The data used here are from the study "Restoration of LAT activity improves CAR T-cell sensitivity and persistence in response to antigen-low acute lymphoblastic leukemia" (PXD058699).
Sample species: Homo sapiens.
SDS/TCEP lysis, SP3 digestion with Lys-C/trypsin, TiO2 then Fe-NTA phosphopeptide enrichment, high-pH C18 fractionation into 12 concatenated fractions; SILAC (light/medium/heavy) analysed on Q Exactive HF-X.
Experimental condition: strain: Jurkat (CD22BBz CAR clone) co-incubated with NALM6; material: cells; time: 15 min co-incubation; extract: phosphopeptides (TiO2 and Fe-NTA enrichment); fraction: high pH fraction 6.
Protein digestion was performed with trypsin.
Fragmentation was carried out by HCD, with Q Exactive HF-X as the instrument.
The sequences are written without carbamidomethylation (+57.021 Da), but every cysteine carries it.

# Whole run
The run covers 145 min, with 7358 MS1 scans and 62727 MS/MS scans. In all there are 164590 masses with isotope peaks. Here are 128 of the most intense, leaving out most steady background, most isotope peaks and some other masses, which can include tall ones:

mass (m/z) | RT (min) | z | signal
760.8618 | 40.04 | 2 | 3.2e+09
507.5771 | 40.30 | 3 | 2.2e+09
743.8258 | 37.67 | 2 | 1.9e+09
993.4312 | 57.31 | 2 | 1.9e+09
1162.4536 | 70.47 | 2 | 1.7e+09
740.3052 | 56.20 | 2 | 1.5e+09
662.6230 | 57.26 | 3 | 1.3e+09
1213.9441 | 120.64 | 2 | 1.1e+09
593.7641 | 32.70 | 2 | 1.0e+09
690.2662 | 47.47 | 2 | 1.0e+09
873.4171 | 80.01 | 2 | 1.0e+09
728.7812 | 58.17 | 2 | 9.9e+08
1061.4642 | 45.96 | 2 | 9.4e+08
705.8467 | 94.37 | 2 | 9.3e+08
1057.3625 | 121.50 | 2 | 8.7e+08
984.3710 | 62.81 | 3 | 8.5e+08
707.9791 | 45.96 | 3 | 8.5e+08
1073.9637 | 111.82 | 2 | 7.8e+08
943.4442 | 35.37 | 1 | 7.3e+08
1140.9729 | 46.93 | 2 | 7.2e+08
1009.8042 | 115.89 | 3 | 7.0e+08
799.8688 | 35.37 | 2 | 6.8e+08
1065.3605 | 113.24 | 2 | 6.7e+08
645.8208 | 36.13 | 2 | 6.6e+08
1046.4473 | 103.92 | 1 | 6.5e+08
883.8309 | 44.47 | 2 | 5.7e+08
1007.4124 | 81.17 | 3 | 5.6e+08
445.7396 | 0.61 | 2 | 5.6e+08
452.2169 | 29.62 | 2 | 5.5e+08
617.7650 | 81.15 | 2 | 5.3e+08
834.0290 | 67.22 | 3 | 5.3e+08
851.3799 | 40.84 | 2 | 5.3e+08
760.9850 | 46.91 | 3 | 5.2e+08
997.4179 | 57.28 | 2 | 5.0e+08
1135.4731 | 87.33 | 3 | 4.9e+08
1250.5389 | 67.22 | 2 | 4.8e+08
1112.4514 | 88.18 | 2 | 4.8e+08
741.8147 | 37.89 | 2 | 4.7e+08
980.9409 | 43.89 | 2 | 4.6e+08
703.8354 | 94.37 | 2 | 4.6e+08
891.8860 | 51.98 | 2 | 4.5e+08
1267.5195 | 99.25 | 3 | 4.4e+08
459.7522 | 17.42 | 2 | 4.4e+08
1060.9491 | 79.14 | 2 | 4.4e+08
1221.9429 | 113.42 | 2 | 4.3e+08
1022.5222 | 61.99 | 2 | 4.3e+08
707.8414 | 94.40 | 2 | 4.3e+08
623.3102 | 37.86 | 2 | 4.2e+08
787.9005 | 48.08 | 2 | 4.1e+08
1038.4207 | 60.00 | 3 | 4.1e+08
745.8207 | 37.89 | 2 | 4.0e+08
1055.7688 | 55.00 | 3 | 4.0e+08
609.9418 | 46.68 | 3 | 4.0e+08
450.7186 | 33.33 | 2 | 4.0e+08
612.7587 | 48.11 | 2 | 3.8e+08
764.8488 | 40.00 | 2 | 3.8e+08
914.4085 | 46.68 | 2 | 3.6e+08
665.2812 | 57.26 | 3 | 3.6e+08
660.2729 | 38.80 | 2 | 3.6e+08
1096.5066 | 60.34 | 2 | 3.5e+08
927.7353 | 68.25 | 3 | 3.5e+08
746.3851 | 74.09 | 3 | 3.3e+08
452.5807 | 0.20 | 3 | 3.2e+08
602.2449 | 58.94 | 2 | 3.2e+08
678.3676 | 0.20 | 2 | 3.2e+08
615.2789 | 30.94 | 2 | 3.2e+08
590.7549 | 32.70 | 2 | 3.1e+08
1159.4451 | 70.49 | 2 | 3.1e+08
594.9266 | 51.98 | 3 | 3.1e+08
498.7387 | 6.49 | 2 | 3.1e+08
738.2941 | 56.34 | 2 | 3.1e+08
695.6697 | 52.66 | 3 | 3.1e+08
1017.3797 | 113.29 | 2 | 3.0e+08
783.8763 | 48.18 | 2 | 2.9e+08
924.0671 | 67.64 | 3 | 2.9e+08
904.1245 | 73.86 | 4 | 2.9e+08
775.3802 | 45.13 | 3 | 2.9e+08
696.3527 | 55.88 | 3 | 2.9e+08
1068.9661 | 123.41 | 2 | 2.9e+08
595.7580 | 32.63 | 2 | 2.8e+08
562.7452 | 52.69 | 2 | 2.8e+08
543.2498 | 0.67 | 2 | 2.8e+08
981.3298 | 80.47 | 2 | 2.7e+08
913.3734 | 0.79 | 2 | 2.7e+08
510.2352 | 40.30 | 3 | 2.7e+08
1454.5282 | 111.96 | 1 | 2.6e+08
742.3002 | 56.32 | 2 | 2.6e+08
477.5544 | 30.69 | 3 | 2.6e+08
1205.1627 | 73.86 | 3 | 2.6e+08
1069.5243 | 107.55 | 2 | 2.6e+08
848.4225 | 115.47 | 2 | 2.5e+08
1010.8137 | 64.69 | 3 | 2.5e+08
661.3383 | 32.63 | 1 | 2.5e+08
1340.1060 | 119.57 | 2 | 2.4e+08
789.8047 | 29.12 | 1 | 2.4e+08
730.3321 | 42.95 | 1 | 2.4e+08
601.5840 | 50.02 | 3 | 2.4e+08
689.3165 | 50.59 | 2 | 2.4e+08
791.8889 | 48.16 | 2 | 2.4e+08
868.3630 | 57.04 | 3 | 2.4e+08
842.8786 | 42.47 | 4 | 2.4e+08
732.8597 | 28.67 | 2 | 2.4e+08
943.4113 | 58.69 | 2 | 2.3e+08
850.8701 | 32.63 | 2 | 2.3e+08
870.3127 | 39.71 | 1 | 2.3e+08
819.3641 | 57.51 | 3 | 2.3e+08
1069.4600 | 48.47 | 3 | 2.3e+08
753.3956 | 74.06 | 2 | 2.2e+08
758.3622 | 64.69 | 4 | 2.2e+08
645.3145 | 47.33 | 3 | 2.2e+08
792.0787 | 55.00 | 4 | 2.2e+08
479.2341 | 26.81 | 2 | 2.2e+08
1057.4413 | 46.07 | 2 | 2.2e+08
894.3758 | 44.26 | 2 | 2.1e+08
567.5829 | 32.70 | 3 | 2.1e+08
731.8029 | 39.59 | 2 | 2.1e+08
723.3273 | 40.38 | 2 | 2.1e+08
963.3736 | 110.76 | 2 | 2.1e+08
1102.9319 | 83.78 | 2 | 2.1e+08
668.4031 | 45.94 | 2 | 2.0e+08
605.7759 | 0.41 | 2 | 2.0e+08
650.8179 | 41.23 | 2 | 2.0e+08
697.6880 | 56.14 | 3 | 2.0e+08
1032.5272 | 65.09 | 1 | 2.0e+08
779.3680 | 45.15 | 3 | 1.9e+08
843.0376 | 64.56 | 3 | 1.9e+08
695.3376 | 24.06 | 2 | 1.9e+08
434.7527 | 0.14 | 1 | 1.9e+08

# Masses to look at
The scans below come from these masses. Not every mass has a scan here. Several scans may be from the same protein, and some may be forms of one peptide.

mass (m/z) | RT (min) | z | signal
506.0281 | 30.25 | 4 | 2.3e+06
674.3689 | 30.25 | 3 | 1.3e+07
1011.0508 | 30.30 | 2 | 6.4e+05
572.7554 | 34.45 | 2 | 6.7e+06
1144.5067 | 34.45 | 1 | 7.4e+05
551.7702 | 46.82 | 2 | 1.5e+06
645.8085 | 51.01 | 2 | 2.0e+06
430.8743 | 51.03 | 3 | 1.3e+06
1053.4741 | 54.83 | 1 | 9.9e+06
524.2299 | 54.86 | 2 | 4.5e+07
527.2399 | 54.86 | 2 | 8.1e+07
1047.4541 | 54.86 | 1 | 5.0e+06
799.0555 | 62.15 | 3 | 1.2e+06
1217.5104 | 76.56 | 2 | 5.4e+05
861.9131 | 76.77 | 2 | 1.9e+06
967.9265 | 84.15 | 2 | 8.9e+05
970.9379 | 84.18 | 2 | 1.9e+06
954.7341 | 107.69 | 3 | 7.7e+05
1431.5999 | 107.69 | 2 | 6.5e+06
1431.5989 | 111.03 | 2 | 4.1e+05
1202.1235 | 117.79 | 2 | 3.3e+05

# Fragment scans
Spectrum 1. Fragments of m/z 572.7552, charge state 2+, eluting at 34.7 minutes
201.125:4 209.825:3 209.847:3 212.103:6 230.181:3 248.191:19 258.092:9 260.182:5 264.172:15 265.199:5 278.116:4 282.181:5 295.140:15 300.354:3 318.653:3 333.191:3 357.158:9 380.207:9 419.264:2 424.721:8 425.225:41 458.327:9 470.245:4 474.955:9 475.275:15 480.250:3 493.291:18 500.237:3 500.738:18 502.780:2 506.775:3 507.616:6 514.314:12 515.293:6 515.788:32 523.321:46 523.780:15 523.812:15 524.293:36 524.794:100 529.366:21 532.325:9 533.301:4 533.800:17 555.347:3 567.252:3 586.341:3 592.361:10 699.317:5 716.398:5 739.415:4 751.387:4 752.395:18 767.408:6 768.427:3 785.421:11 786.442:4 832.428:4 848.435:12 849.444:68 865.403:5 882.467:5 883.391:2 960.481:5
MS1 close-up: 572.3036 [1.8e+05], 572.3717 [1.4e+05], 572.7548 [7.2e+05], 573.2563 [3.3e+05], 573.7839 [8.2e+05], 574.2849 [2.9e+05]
Best hit: S(+79.97)QPCVLNDK(+4.03) (0.99)
Interpreted peaks: 295.140 b(3)-H3PO4 | 357.158 PCV internal | 380.207 y(3) | 425.225 y(7)²⁺ | 470.245 PCVL internal | 480.250 y(8)-H2O²⁺ | 493.291 y(4) | 592.361 y(5) | 699.317 PCVLND internal | 752.395 y(6) | 849.444 y(7) | 960.481 y(8)-NH3

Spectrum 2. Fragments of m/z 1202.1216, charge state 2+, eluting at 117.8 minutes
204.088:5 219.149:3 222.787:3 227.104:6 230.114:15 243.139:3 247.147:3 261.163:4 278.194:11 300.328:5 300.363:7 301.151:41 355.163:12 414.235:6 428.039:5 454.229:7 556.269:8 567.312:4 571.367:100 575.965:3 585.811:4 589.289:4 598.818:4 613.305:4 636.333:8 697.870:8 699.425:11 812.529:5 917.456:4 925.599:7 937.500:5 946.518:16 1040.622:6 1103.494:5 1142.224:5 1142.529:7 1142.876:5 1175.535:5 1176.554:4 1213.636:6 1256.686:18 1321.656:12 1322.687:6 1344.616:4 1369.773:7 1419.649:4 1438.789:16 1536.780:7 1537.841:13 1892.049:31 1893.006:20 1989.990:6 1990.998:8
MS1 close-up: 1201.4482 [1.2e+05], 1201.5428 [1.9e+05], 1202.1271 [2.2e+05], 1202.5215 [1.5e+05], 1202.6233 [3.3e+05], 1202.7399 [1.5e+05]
Best hit: TQALPEQVS(+79.97)LSEDLLQPPVPR(+6.02) (0.98)
Interpreted peaks: 227.104 PE internal | 230.114 b(2) | 261.163 y(2)-NH3 | 278.194 y(2) | 301.151 b(3) | 355.163 PEQ internal | 414.235 b(4) | 454.229 PEQV internal | 571.367 y(5) | 699.425 y(6) | 925.599 y(8) | 946.518 y(17)-H3PO4²⁺ | 1040.622 y(9) | 1256.686 y(11) | 1369.773 y(12) | 1438.789 y(13)-H3PO4 | 1536.780 y(13) | 1989.990 y(17) | 1990.998 y(17)+i

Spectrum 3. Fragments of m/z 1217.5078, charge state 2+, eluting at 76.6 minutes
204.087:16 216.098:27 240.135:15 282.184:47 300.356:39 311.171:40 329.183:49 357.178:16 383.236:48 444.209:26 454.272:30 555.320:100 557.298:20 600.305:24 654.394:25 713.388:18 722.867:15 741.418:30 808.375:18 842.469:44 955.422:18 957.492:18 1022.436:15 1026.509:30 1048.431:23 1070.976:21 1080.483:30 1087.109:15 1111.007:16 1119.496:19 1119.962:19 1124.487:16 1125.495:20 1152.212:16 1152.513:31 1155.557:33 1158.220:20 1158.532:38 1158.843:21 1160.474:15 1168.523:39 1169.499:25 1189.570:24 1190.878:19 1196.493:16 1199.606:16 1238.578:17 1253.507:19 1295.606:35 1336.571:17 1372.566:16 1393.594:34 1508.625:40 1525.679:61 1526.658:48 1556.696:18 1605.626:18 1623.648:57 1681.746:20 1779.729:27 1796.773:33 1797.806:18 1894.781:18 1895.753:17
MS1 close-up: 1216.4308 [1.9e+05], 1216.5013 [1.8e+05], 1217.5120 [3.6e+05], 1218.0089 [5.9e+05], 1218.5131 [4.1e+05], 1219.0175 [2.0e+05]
Best hit: ISQLDGVDDGT(+79.97)ES(+79.97)DTSVTATTR(+6.02) (0.99)
Interpreted peaks: 216.098 SQ internal | 282.184 y(2) | 311.171 b(3)-H2O | 329.183 b(3) | 357.178 QLD internal | 383.236 y(3) | 444.209 SQLD internal | 454.272 y(4) | 555.320 y(5) | 557.298 b(5) | 654.394 y(6) | 713.388 b(7) | 741.418 y(7) | 842.469 y(8) | 957.492 y(9) | 1026.509 y(10)-H3PO4 | 1124.487 y(10) | 1125.495 y(10)+i | 1155.557 y(11)-H3PO4 | 1168.523 precursor-H3PO4²⁺ | 1336.571 y(12)-H3PO4 | 1393.594 y(13)-H3PO4 | 1508.625 y(14)-H3PO4 | 1623.648 y(15)-H3PO4 | 1779.729 y(17)-H3PO4 | 1894.781 y(18)-H3PO4

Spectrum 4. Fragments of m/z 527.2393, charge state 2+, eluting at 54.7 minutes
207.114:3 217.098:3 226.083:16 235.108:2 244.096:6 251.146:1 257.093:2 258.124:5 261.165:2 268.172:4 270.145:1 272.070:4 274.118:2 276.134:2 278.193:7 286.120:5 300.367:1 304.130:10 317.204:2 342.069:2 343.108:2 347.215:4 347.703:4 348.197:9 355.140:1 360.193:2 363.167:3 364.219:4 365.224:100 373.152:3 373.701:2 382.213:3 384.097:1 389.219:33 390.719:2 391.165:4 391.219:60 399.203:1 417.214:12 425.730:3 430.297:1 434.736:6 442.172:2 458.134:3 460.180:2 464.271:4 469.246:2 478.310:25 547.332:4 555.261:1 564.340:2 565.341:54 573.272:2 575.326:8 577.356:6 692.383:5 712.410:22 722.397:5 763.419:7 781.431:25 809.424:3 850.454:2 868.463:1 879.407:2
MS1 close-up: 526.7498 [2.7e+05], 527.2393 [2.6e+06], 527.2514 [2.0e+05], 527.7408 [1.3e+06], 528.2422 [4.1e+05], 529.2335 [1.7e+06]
Best hit: SSS(+79.97)FSLPSR(+6.02) (0.99)
Interpreted peaks: 207.114 FS-CO internal | 217.098 FS-H2O internal | 235.108 FS internal | 244.096 b(3)-H3PO4 | 251.146 y(2)-NH3 | 268.172 y(2) | 342.069 b(3) | 347.215 y(3)-H2O | 347.703 y(6)-H2O²⁺ | 348.197 y(3)-NH3 | 365.224 y(3) | 391.165 b(4)-H3PO4 | 391.219 y(7)-H3PO4²⁺ | 434.736 y(8)-H3PO4²⁺ | 478.310 y(4) | 547.332 y(5)-H2O | 565.341 y(5) | 712.410 y(6) | 781.431 y(7)-H3PO4 | 868.463 y(8)-H3PO4 | 879.407 y(7)

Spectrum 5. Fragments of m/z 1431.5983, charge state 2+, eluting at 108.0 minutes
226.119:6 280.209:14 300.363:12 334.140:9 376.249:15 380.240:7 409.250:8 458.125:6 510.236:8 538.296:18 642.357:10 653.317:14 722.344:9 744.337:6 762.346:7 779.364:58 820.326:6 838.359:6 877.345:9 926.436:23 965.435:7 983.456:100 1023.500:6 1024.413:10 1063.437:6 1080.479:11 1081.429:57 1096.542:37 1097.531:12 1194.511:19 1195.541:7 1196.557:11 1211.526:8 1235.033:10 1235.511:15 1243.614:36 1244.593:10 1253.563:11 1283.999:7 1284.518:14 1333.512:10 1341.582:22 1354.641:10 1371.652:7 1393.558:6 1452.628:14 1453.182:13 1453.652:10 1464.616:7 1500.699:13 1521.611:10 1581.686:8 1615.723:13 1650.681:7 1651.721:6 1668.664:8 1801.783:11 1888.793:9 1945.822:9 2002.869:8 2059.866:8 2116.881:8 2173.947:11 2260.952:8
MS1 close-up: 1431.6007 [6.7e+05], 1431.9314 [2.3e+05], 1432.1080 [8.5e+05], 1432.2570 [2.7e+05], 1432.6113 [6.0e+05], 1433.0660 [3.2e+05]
Best hit: AVFGESGGGGGSGEDEQFLGFGS(+79.97)DEEVR(+6.02) (0.99)
Interpreted peaks: 280.209 y(2) | 334.140 FGE internal | 409.250 y(3) | 538.296 y(4) | 653.317 y(5) | 722.344 y(6)-H3PO4 | 744.337 b(9)-H2O | 762.346 b(9) | 779.364 y(7)-H3PO4 | 820.326 y(6) | 877.345 y(7) | 926.436 y(8)-H3PO4 | 983.456 y(9)-H3PO4 | 1024.413 y(8) | 1063.437 y(9)-H2O | 1081.429 y(9) | 1096.542 y(10)-H3PO4 | 1194.511 y(10) | 1235.511 y(24)-H2O²⁺ | 1243.614 y(11)-H3PO4 | 1341.582 y(11) | 1371.652 y(12)-H3PO4 | 1393.558 b(16) | 1452.628 y(12)-NH3 | 1500.699 y(13)-H3PO4 | 1521.611 b(17) | 1581.686 y(13)-NH3 | 1615.723 y(14)-H3PO4 | 1650.681 b(18)-H2O | 1668.664 b(18) | 1801.783 y(16)-H3PO4 | 1945.822 y(18)-H3PO4 | 2002.869 y(19)-H3PO4 | 2059.866 y(20)-H3PO4 | 2116.881 y(21)-H3PO4 | 2173.947 y(22)-H3PO4 | 2260.952 y(23)-H3PO4

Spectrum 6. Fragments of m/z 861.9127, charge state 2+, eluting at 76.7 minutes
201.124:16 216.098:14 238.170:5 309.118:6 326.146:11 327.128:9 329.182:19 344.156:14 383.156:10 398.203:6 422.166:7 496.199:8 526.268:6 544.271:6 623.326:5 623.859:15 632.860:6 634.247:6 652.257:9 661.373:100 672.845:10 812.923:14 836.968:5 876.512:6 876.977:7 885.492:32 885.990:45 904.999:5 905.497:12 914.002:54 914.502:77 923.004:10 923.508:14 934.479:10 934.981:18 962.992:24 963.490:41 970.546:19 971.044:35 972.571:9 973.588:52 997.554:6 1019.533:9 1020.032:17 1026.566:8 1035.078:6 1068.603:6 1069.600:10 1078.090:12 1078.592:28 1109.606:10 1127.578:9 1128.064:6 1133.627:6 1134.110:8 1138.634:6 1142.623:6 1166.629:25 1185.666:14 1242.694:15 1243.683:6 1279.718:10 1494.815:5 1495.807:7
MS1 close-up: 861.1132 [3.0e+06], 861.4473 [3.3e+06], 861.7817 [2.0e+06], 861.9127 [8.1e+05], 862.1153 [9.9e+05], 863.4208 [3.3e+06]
Best hit: S(+79.97)SPEGPDPPVLTEVSK(+4.03) (0.55); or SS(+79.97)PEGPDPPVLTEVSK(+4.03) (0.15)
The site of the modification is ambiguous.
Interpreted peaks, taking the likeliest candidate: 238.170 y(2) | 383.156 b(4)-H3PO4 | 652.257 b(7)-H3PO4 | 812.923 precursor-H3PO4²⁺ | 973.588 y(9) | 1185.666 y(11) | 1242.694 y(12)

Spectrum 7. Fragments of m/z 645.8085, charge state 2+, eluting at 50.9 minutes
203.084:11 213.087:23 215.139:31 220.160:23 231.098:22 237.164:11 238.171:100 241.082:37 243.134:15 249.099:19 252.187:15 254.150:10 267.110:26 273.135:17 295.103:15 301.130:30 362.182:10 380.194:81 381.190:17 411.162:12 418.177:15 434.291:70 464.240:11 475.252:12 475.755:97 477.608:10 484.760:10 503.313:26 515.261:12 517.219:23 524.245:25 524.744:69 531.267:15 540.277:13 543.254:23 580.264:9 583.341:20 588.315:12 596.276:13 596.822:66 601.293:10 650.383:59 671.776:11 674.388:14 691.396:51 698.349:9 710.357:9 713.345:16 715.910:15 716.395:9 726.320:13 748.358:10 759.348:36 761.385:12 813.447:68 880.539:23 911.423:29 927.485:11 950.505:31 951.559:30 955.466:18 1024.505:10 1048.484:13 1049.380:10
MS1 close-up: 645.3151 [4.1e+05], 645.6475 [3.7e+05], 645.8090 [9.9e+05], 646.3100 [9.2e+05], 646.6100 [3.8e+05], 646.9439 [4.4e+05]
Best hit: IEHYFS(+79.97)PVSK(+4.03) (0.99)
Interpreted peaks: 215.139 a(2) | 220.160 y(2)-H2O | 238.171 y(2) | 243.134 b(2) | 249.099 EH-H2O internal | 267.110 EH internal | 273.135 HY-CO internal | 301.130 HY internal | 362.182 b(3)-H2O | 380.194 b(3) | 434.291 y(4) | 475.755 y(8)-H3PO4²⁺ | 503.313 y(5)-H3PO4 | 515.261 a(4) | 524.744 y(8)²⁺ | 540.277 y(9)-H3PO4²⁺ | 543.254 b(4) | 580.264 y(9)-H2O²⁺ | 596.822 precursor-H3PO4²⁺ | 601.293 y(5) | 650.383 y(6)-H3PO4 | 748.358 y(6) | 759.348 b(6)-H3PO4 | 813.447 y(7)-H3PO4 | 911.423 y(7) | 950.505 y(8)-H3PO4 | 955.466 b(8)-H3PO4 | 1048.484 y(8)

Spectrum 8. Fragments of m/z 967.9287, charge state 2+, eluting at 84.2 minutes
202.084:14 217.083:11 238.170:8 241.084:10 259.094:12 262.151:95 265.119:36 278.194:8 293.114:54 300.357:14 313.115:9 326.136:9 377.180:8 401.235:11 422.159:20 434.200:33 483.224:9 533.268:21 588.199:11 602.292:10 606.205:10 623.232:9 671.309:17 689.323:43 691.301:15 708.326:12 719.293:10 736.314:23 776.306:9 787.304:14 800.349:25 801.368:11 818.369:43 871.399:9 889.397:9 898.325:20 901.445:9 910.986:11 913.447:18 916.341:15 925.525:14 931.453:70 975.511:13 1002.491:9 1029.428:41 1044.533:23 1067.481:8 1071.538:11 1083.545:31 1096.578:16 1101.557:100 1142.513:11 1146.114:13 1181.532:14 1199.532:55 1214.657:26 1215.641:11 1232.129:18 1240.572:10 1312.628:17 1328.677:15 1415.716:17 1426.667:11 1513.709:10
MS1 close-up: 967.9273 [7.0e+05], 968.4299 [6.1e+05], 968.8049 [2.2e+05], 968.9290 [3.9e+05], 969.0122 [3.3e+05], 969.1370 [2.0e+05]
Best hit: YEESNLGLLESS(+79.97)VGDSR (0.95)
Interpreted peaks: 202.084 SN internal | 217.083 ES internal | 241.084 EE-H2O internal | 259.094 EE internal | 262.151 y(2) | 265.119 a(2) | 293.114 b(2) | 377.180 y(3) | 422.159 b(3) | 434.200 y(4) | 533.268 y(5) | 602.292 y(6)-H3PO4 | 606.205 b(5)-NH3 | 623.232 b(5) | 689.323 y(7)-H3PO4 | 708.326 a(6) | 719.293 b(6)-NH3 | 736.314 b(6) | 776.306 b(7)-NH3 | 787.304 y(7) | 818.369 y(8)-H3PO4 | 889.397 b(8)-NH3 | 898.325 y(8)-H2O | 916.341 y(8) | 931.453 y(9)-H3PO4 | 1002.491 b(9)-NH3 | 1029.428 y(9) | 1044.533 y(10)-H3PO4 | 1101.557 y(11)-H3PO4 | 1142.513 y(10) | 1181.532 y(11)-H2O | 1199.532 y(11) | 1214.657 y(12)-H3PO4 | 1312.628 y(12) | 1328.677 y(13)-H3PO4 | 1415.716 y(14)-H3PO4 | 1426.667 y(13) | 1513.709 y(14)

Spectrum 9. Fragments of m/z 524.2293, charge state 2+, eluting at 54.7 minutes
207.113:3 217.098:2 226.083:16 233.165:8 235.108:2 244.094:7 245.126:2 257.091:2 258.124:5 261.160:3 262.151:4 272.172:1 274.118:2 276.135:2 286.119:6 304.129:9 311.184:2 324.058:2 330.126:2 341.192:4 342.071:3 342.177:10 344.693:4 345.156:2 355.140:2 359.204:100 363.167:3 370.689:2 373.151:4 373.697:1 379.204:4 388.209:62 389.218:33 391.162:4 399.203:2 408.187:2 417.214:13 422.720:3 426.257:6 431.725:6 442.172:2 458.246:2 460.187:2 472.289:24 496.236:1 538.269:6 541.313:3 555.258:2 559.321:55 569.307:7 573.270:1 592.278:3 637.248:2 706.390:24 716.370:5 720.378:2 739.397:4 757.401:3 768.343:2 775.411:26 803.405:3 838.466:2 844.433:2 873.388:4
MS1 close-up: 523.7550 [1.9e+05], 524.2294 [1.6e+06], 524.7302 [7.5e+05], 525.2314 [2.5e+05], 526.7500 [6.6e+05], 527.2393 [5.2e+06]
Relative to scan 4, the neutral mass is about 6.02 Da lighter. The peaks in common include scan 4's b(3). Moved by the same mass: that scan's y(2) to 262.151, y(3) to 359.204, y(4) to 472.289, y(5) to 559.321, y(6) to 706.390.
Best hit: SSS(+79.97)FSLPSR (0.99)
Interpreted peaks: 207.113 FS-CO internal | 217.098 FS-H2O internal | 235.108 FS internal | 244.094 b(3)-H3PO4 | 245.126 y(2)-NH3 | 262.151 y(2) | 324.058 b(3)-H2O | 341.192 y(3)-H2O | 342.071 b(3) | 342.177 y(3)-NH3 | 344.693 y(6)-H2O²⁺ | 359.204 y(3) | 388.209 y(7)-H3PO4²⁺ | 391.162 b(4)-H3PO4 | 431.725 y(8)-H3PO4²⁺ | 472.289 y(4) | 541.313 y(5)-H2O | 559.321 y(5) | 706.390 y(6) | 775.411 y(7)-H3PO4 | 873.388 y(7)

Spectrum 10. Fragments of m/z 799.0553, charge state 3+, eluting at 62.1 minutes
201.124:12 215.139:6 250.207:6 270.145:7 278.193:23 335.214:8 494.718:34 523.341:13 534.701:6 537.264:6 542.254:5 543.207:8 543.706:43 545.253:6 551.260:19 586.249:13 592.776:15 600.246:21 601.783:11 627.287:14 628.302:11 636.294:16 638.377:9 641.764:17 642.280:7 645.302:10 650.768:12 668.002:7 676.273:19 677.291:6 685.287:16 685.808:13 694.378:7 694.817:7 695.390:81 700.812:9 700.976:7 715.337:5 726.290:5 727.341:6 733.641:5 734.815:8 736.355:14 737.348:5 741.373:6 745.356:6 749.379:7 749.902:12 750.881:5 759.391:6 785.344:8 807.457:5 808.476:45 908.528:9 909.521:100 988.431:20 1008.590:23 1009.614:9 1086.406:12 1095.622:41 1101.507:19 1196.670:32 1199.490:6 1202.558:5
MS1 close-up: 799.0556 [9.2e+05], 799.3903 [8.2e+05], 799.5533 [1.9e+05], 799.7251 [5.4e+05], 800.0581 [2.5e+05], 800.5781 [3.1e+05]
Best hit: K(+4.03)S(+79.97)SSHDSGTDITSVTLGDTTAVK(+4.03) (0.40); or K(+4.03)SSS(+79.97)HDSGTDITSVTLGDTTAVK(+4.03) (0.30); or K(+4.03)SS(+79.97)SHDSGTDITSVTLGDTTAVK(+4.03) (0.25)
The site of the modification is ambiguous.
Interpreted peaks, taking the likeliest candidate: 201.124 VT internal | 215.139 IT internal | 250.207 y(2) | 494.718 b(10)-H3PO4²⁺ | 523.341 y(5) | 534.701 b(10)-H2O²⁺ | 543.706 b(10)²⁺ | 551.260 b(11)-H3PO4²⁺ | 600.246 b(11)²⁺ | 601.783 b(12)-H3PO4²⁺ | 628.302 b(6)-H3PO4 | 641.764 b(12)-H2O²⁺ | 645.302 b(13)-H3PO4²⁺ | 650.768 b(12)²⁺ | 685.287 b(13)-H2O²⁺ | 695.390 y(7) | 715.337 b(7)-H3PO4 | 734.815 b(14)-H2O²⁺ | 745.356 b(15)-H3PO4²⁺ | 785.344 b(15)-H2O²⁺ | 808.476 y(8) | 909.521 y(9) | 988.431 b(10)-H3PO4 | 1008.590 y(10) | 1086.406 b(10) | 1095.622 y(11) | 1101.507 b(11)-H3PO4 | 1196.670 y(12) | 1199.490 b(11) | 1202.558 b(12)-H3PO4

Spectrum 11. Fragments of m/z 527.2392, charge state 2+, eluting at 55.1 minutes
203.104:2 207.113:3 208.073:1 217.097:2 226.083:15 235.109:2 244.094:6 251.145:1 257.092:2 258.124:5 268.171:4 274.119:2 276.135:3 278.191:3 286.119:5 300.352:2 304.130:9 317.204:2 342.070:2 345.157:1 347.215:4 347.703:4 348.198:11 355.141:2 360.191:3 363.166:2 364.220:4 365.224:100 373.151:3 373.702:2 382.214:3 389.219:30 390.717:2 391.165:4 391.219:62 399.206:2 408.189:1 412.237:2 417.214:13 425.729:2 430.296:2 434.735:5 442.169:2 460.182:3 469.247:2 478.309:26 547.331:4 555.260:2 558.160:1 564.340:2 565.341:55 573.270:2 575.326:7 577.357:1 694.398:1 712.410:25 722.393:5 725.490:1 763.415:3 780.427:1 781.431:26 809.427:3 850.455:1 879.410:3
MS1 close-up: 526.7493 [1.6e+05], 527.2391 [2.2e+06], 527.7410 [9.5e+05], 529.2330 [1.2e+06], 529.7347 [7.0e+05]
The same precursor as scan 4 and at about the same time. The peaks in common include scan 4's b(3), y(2), y(3), y(4), y(5), y(6) and y(7).
Best hit: SSS(+79.97)FSLPSR(+6.02) (0.99)
Interpreted peaks: 207.113 FS-CO internal | 217.097 FS-H2O internal | 235.109 FS internal | 244.094 b(3)-H3PO4 | 251.145 y(2)-NH3 | 268.171 y(2) | 342.070 b(3) | 347.215 y(3)-H2O | 347.703 y(6)-H2O²⁺ | 348.198 y(3)-NH3 | 365.224 y(3) | 391.165 b(4)-H3PO4 | 391.219 y(7)-H3PO4²⁺ | 434.735 y(8)-H3PO4²⁺ | 478.309 y(4) | 547.331 y(5)-H2O | 558.160 b(5)-H2O | 565.341 y(5) | 694.398 y(6)-H2O | 712.410 y(6) | 781.431 y(7)-H3PO4 | 879.410 y(7)

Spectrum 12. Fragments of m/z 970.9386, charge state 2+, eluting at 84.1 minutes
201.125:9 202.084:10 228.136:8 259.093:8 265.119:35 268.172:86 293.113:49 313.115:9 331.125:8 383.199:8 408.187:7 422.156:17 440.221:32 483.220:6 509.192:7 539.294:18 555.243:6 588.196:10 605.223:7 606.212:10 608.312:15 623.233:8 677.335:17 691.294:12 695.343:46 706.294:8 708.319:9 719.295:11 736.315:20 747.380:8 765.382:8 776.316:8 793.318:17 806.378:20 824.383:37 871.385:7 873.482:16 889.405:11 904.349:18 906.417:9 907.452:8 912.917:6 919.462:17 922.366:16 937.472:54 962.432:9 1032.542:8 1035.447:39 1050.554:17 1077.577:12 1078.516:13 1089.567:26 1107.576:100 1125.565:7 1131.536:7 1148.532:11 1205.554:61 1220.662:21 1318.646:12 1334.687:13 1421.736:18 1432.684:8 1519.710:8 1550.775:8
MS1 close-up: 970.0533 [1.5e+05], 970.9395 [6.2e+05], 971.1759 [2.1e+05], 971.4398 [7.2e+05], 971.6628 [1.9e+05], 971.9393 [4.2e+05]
Compared with scan 8, the neutral mass is about 6.02 Da heavier. Recurring here: that scan's b(2), b(3), b(5) and b(6). Moved by the same mass: scan 8's y(2) to 268.172, y(3) to 383.199, y(4) to 440.221, y(5) to 539.294, y(7) to 793.318.
Best hit: YEESNLGLLESS(+79.97)VGDSR(+6.02) (0.99)
Interpreted peaks: 202.084 SN internal | 228.136 NL internal | 259.093 EE internal | 265.119 a(2) | 268.172 y(2) | 293.113 b(2) | 313.115 ESN-H2O internal | 331.125 ESN internal | 383.199 y(3) | 422.156 b(3) | 440.221 y(4) | 509.192 b(4) | 539.294 y(5) | 605.223 b(5)-H2O | 606.212 b(5)-NH3 | 608.312 y(6)-H3PO4 | 623.233 b(5) | 695.343 y(7)-H3PO4 | 706.294 y(6) | 708.319 a(6) | 719.295 b(6)-NH3 | 736.315 b(6) | 776.316 b(7)-NH3 | 793.318 y(7) | 824.383 y(8)-H3PO4 | 889.405 y(16)²⁺ | 904.349 y(8)-H2O | 906.417 b(8) | 922.366 y(8) | 937.472 y(9)-H3PO4 | 962.432 precursor-NH3²⁺ | 1035.447 y(9) | 1050.554 y(10)-H3PO4 | 1107.576 y(11)-H3PO4 | 1131.536 b(10)-NH3 | 1148.532 b(10) | 1205.554 y(11) | 1220.662 y(12)-H3PO4 | 1318.646 y(12) | 1334.687 y(13)-H3PO4 | 1421.736 y(14)-H3PO4 | 1432.684 y(13) | 1519.710 y(14) | 1550.775 y(15)-H3PO4

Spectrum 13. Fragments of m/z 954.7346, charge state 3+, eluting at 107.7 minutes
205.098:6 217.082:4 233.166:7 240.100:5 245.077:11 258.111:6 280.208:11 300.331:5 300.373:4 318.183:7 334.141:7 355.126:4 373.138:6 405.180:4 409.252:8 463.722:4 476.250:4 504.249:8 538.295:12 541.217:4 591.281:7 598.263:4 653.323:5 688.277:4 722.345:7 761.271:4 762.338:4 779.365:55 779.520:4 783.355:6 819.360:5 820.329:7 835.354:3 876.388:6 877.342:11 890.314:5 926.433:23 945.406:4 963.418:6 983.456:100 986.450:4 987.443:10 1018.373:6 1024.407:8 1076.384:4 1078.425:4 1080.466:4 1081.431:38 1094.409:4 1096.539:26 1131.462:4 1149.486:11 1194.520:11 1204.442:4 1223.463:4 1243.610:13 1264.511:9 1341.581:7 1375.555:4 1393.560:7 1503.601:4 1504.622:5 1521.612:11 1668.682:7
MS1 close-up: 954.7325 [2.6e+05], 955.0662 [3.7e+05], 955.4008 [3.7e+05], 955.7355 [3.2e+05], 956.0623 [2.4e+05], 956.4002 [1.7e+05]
The same neutral mass as scan 5, in a different charge state and at about the same time. The peaks in common include that scan's y(4), y(5), y(6), y(7), y(8), y(9), y(10) and y(11).
Best hit: AVFGESGGGGGSGEDEQFLGFGS(+79.97)DEEVR(+6.02) (0.99)
Interpreted peaks: 205.098 FG internal | 217.082 ES internal | 240.100 EQ-H2O internal | 245.077 ED internal | 258.111 EQ internal | 280.208 y(2) | 318.183 b(3) | 334.141 FGE internal | 355.126 DEQ-H2O internal | 373.138 DEQ internal | 405.180 EQF internal | 409.252 y(3) | 463.722 y(8)-H3PO4²⁺ | 476.250 a(5) | 504.249 b(5) | 538.295 y(4) | 541.217 y(9)²⁺ | 591.281 b(6) | 653.323 y(5) | 722.345 y(6)-H3PO4 | 762.338 b(9) | 779.365 y(7)-H3PO4 | 819.360 b(10) | 820.329 y(6) | 876.388 b(11) | 877.342 y(7) | 926.433 y(8)-H3PO4 | 945.406 b(12)-H2O | 963.418 b(12) | 983.456 y(9)-H3PO4 | 1024.407 y(8) | 1081.431 y(9) | 1096.539 y(10)-H3PO4 | 1131.462 b(14)-H2O | 1149.486 b(14) | 1194.520 y(10) | 1243.610 y(11)-H3PO4 | 1264.511 b(15) | 1341.581 y(11) | 1375.555 b(16)-H2O | 1393.560 b(16) | 1503.601 b(17)-H2O | 1521.612 b(17) | 1668.682 b(18)

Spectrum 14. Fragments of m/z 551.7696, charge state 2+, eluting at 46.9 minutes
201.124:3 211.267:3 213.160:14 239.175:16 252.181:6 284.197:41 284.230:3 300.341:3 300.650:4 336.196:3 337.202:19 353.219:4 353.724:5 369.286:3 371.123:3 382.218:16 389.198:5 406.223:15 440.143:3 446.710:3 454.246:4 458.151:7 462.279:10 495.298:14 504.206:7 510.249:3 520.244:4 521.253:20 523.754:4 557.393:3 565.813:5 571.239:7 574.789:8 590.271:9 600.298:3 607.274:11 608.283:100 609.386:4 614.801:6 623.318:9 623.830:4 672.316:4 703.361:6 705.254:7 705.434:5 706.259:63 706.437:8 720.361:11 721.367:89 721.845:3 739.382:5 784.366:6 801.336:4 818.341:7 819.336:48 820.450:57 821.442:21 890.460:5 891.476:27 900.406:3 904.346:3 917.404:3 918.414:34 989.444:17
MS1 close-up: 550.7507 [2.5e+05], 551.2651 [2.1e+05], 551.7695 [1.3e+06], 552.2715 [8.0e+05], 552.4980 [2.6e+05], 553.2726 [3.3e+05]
Best hit: LAVISDS(+79.97)GEK(+4.03) (0.99)
Interpreted peaks: 201.124 IS internal | 213.160 VI internal | 284.197 b(3) | 337.202 y(3) | 406.223 y(4)-H3PO4 | 504.206 y(4) | 521.253 y(5)-H3PO4 | 608.283 y(6)-H3PO4 | 706.259 y(6) | 721.367 y(7)-H3PO4 | 801.336 y(7)-H2O | 819.336 y(7) | 891.476 y(9)-H3PO4 | 900.406 y(8)-H2O | 918.414 y(8) | 989.444 y(9)

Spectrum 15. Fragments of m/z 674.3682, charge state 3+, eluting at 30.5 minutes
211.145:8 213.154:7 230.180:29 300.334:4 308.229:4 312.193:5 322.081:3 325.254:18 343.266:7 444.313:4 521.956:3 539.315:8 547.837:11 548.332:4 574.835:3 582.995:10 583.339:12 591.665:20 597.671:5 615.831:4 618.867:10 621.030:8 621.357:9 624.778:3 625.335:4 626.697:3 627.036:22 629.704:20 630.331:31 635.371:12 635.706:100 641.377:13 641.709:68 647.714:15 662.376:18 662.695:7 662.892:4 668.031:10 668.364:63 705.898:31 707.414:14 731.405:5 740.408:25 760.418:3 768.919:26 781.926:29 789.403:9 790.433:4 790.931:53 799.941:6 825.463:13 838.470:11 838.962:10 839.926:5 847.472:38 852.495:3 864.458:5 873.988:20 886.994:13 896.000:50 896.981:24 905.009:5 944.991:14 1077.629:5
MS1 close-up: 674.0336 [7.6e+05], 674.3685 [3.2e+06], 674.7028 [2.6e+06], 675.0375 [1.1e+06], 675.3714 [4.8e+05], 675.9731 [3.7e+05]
Best hit: K(+4.03)PLTS(+79.97)SSAAPQR(+6.02)PISTQR(+6.02) (0.95)
Interpreted peaks: 211.145 PL internal | 213.154 b(2)-NH3 | 230.180 b(2) | 312.193 PLT internal | 325.254 b(3)-H2O | 343.266 b(3) | 444.313 b(4) | 539.315 y(9)-NH3²⁺ | 547.837 y(9)²⁺ | 574.835 y(10)-NH3²⁺ | 583.339 y(10)²⁺ | 618.867 y(11)²⁺ | 630.331 y(17)³⁺ | 641.709 precursor-H3PO4³⁺ | 662.376 y(12)²⁺ | 668.364 precursor-H2O³⁺ | 705.898 y(13)²⁺ | 707.414 y(6) | 740.408 y(14)-H3PO4²⁺ | 789.403 y(14)²⁺ | 790.931 y(15)-H3PO4²⁺ | 839.926 y(15)²⁺ | 847.472 y(16)-H3PO4²⁺ | 896.000 y(17)-H3PO4²⁺ | 944.991 y(17)²⁺ | 1077.629 y(9)-NH3

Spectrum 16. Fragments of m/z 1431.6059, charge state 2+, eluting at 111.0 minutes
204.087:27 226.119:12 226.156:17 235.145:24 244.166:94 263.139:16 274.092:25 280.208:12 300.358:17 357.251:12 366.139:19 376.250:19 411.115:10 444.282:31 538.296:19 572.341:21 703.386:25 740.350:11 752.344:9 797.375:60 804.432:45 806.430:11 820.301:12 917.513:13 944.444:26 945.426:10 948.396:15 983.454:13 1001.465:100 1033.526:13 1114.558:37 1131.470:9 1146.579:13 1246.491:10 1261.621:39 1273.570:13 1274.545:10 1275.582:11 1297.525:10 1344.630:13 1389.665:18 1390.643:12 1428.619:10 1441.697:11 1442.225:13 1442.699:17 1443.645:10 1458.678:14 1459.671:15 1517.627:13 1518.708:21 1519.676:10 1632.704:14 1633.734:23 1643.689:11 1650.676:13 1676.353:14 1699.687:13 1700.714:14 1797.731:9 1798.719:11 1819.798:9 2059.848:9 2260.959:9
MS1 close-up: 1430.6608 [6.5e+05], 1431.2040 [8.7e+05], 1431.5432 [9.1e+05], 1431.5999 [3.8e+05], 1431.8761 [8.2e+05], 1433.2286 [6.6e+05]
Best hit: AVFGES(+79.97)GGGGGSGEDEQFLGFGSDEEVR(+6.02) (0.60); or AVFGESGGGGGS(+79.97)GEDEQFLGFGSDEEVR(+6.02) (0.25)
The site of the modification is ambiguous.
Interpreted peaks, taking the likeliest candidate: 280.208 y(2) | 538.296 y(4) | 740.350 y(6) | 797.375 y(7) | 944.444 y(8) | 945.426 y(17)-NH3²⁺ | 983.454 y(9)-H2O | 1001.465 y(9) | 1114.558 y(10) | 1131.470 b(14)-H3PO4 | 1246.491 b(15)-H3PO4 | 1261.621 y(11) | 1389.665 y(12) | 1518.708 y(13) | 1633.734 y(14) | 1650.676 b(18)-H3PO4 | 1819.798 y(16) | 2260.959 y(23)-H3PO4

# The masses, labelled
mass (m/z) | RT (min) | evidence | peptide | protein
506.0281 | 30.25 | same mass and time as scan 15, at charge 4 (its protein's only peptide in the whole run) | K(+4.03)PLTS(+79.97)SSAAPQR(+6.02)PISTQR(+6.02) | MAPRE1 (rests on one peptide)
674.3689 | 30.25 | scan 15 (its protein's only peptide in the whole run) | K(+4.03)PLTS(+79.97)SSAAPQR(+6.02)PISTQR(+6.02) | MAPRE1 (rests on one peptide)
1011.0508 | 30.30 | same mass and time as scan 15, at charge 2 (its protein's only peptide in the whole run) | K(+4.03)PLTS(+79.97)SSAAPQR(+6.02)PISTQR(+6.02) | MAPRE1 (rests on one peptide)
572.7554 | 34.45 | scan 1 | S(+79.97)QPCVLNDK(+4.03) | FAM53B
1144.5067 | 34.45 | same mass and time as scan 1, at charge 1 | S(+79.97)QPCVLNDK(+4.03) | FAM53B
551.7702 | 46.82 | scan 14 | LAVISDS(+79.97)GEK(+4.03) | KMT2A
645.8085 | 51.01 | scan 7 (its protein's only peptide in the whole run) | IEHYFS(+79.97)PVSK(+4.03) | FAM111A (rests on one peptide)
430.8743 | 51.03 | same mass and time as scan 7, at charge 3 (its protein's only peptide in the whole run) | IEHYFS(+79.97)PVSK(+4.03) | FAM111A (rests on one peptide)
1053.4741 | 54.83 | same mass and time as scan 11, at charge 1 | SSS(+79.97)FSLPSR(+6.02) | FAM53B
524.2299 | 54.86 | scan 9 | SSS(+79.97)FSLPSR | FAM53B
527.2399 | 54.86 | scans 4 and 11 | SSS(+79.97)FSLPSR(+6.02) | FAM53B
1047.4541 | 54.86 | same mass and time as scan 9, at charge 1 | SSS(+79.97)FSLPSR | FAM53B
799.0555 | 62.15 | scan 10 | K(+4.03)S(+79.97)SSHDSGTDITSVTLGDTTAVK(+4.03) (site uncertain) | KMT2A
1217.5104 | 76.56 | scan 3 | ISQLDGVDDGT(+79.97)ES(+79.97)DTSVTATTR(+6.02) | KMT2A
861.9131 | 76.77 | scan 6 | S(+79.97)SPEGPDPPVLTEVSK(+4.03) (uncertain) | KMT2A, if the peptide is right
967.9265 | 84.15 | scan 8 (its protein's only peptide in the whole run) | YEESNLGLLESS(+79.97)VGDSR | SETD3 (rests on one peptide)
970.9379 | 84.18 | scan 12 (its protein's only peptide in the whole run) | YEESNLGLLESS(+79.97)VGDSR(+6.02) | SETD3 (rests on one peptide)
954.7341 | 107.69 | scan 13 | AVFGESGGGGGSGEDEQFLGFGS(+79.97)DEEVR(+6.02) | KMT2A
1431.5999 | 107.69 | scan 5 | AVFGESGGGGGSGEDEQFLGFGS(+79.97)DEEVR(+6.02) | KMT2A
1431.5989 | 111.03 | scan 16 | AVFGES(+79.97)GGGGGSGEDEQFLGFGSDEEVR(+6.02) (site uncertain) | KMT2A
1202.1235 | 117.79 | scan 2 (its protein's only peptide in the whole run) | TQALPEQVS(+79.97)LSEDLLQPPVPR(+6.02) | ATP10D (rests on one peptide)

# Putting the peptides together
- Scans 1, 4, 9 and 11: 2 peptides of Protein FAM53B (FAM53B, Q14153). These scans cover residues 165-173 and 268-276 of its 422 residues.
- Scans 3, 5, 10, 13, 14 and 16: 4 peptides of Histone-lysine N-methyltransferase 2A (KMT2A, Q03164). These scans cover residues 131-158, 935-957, 2714-2735 and 2949-2958 of its 3969 residues. Scan 6 may belong here too.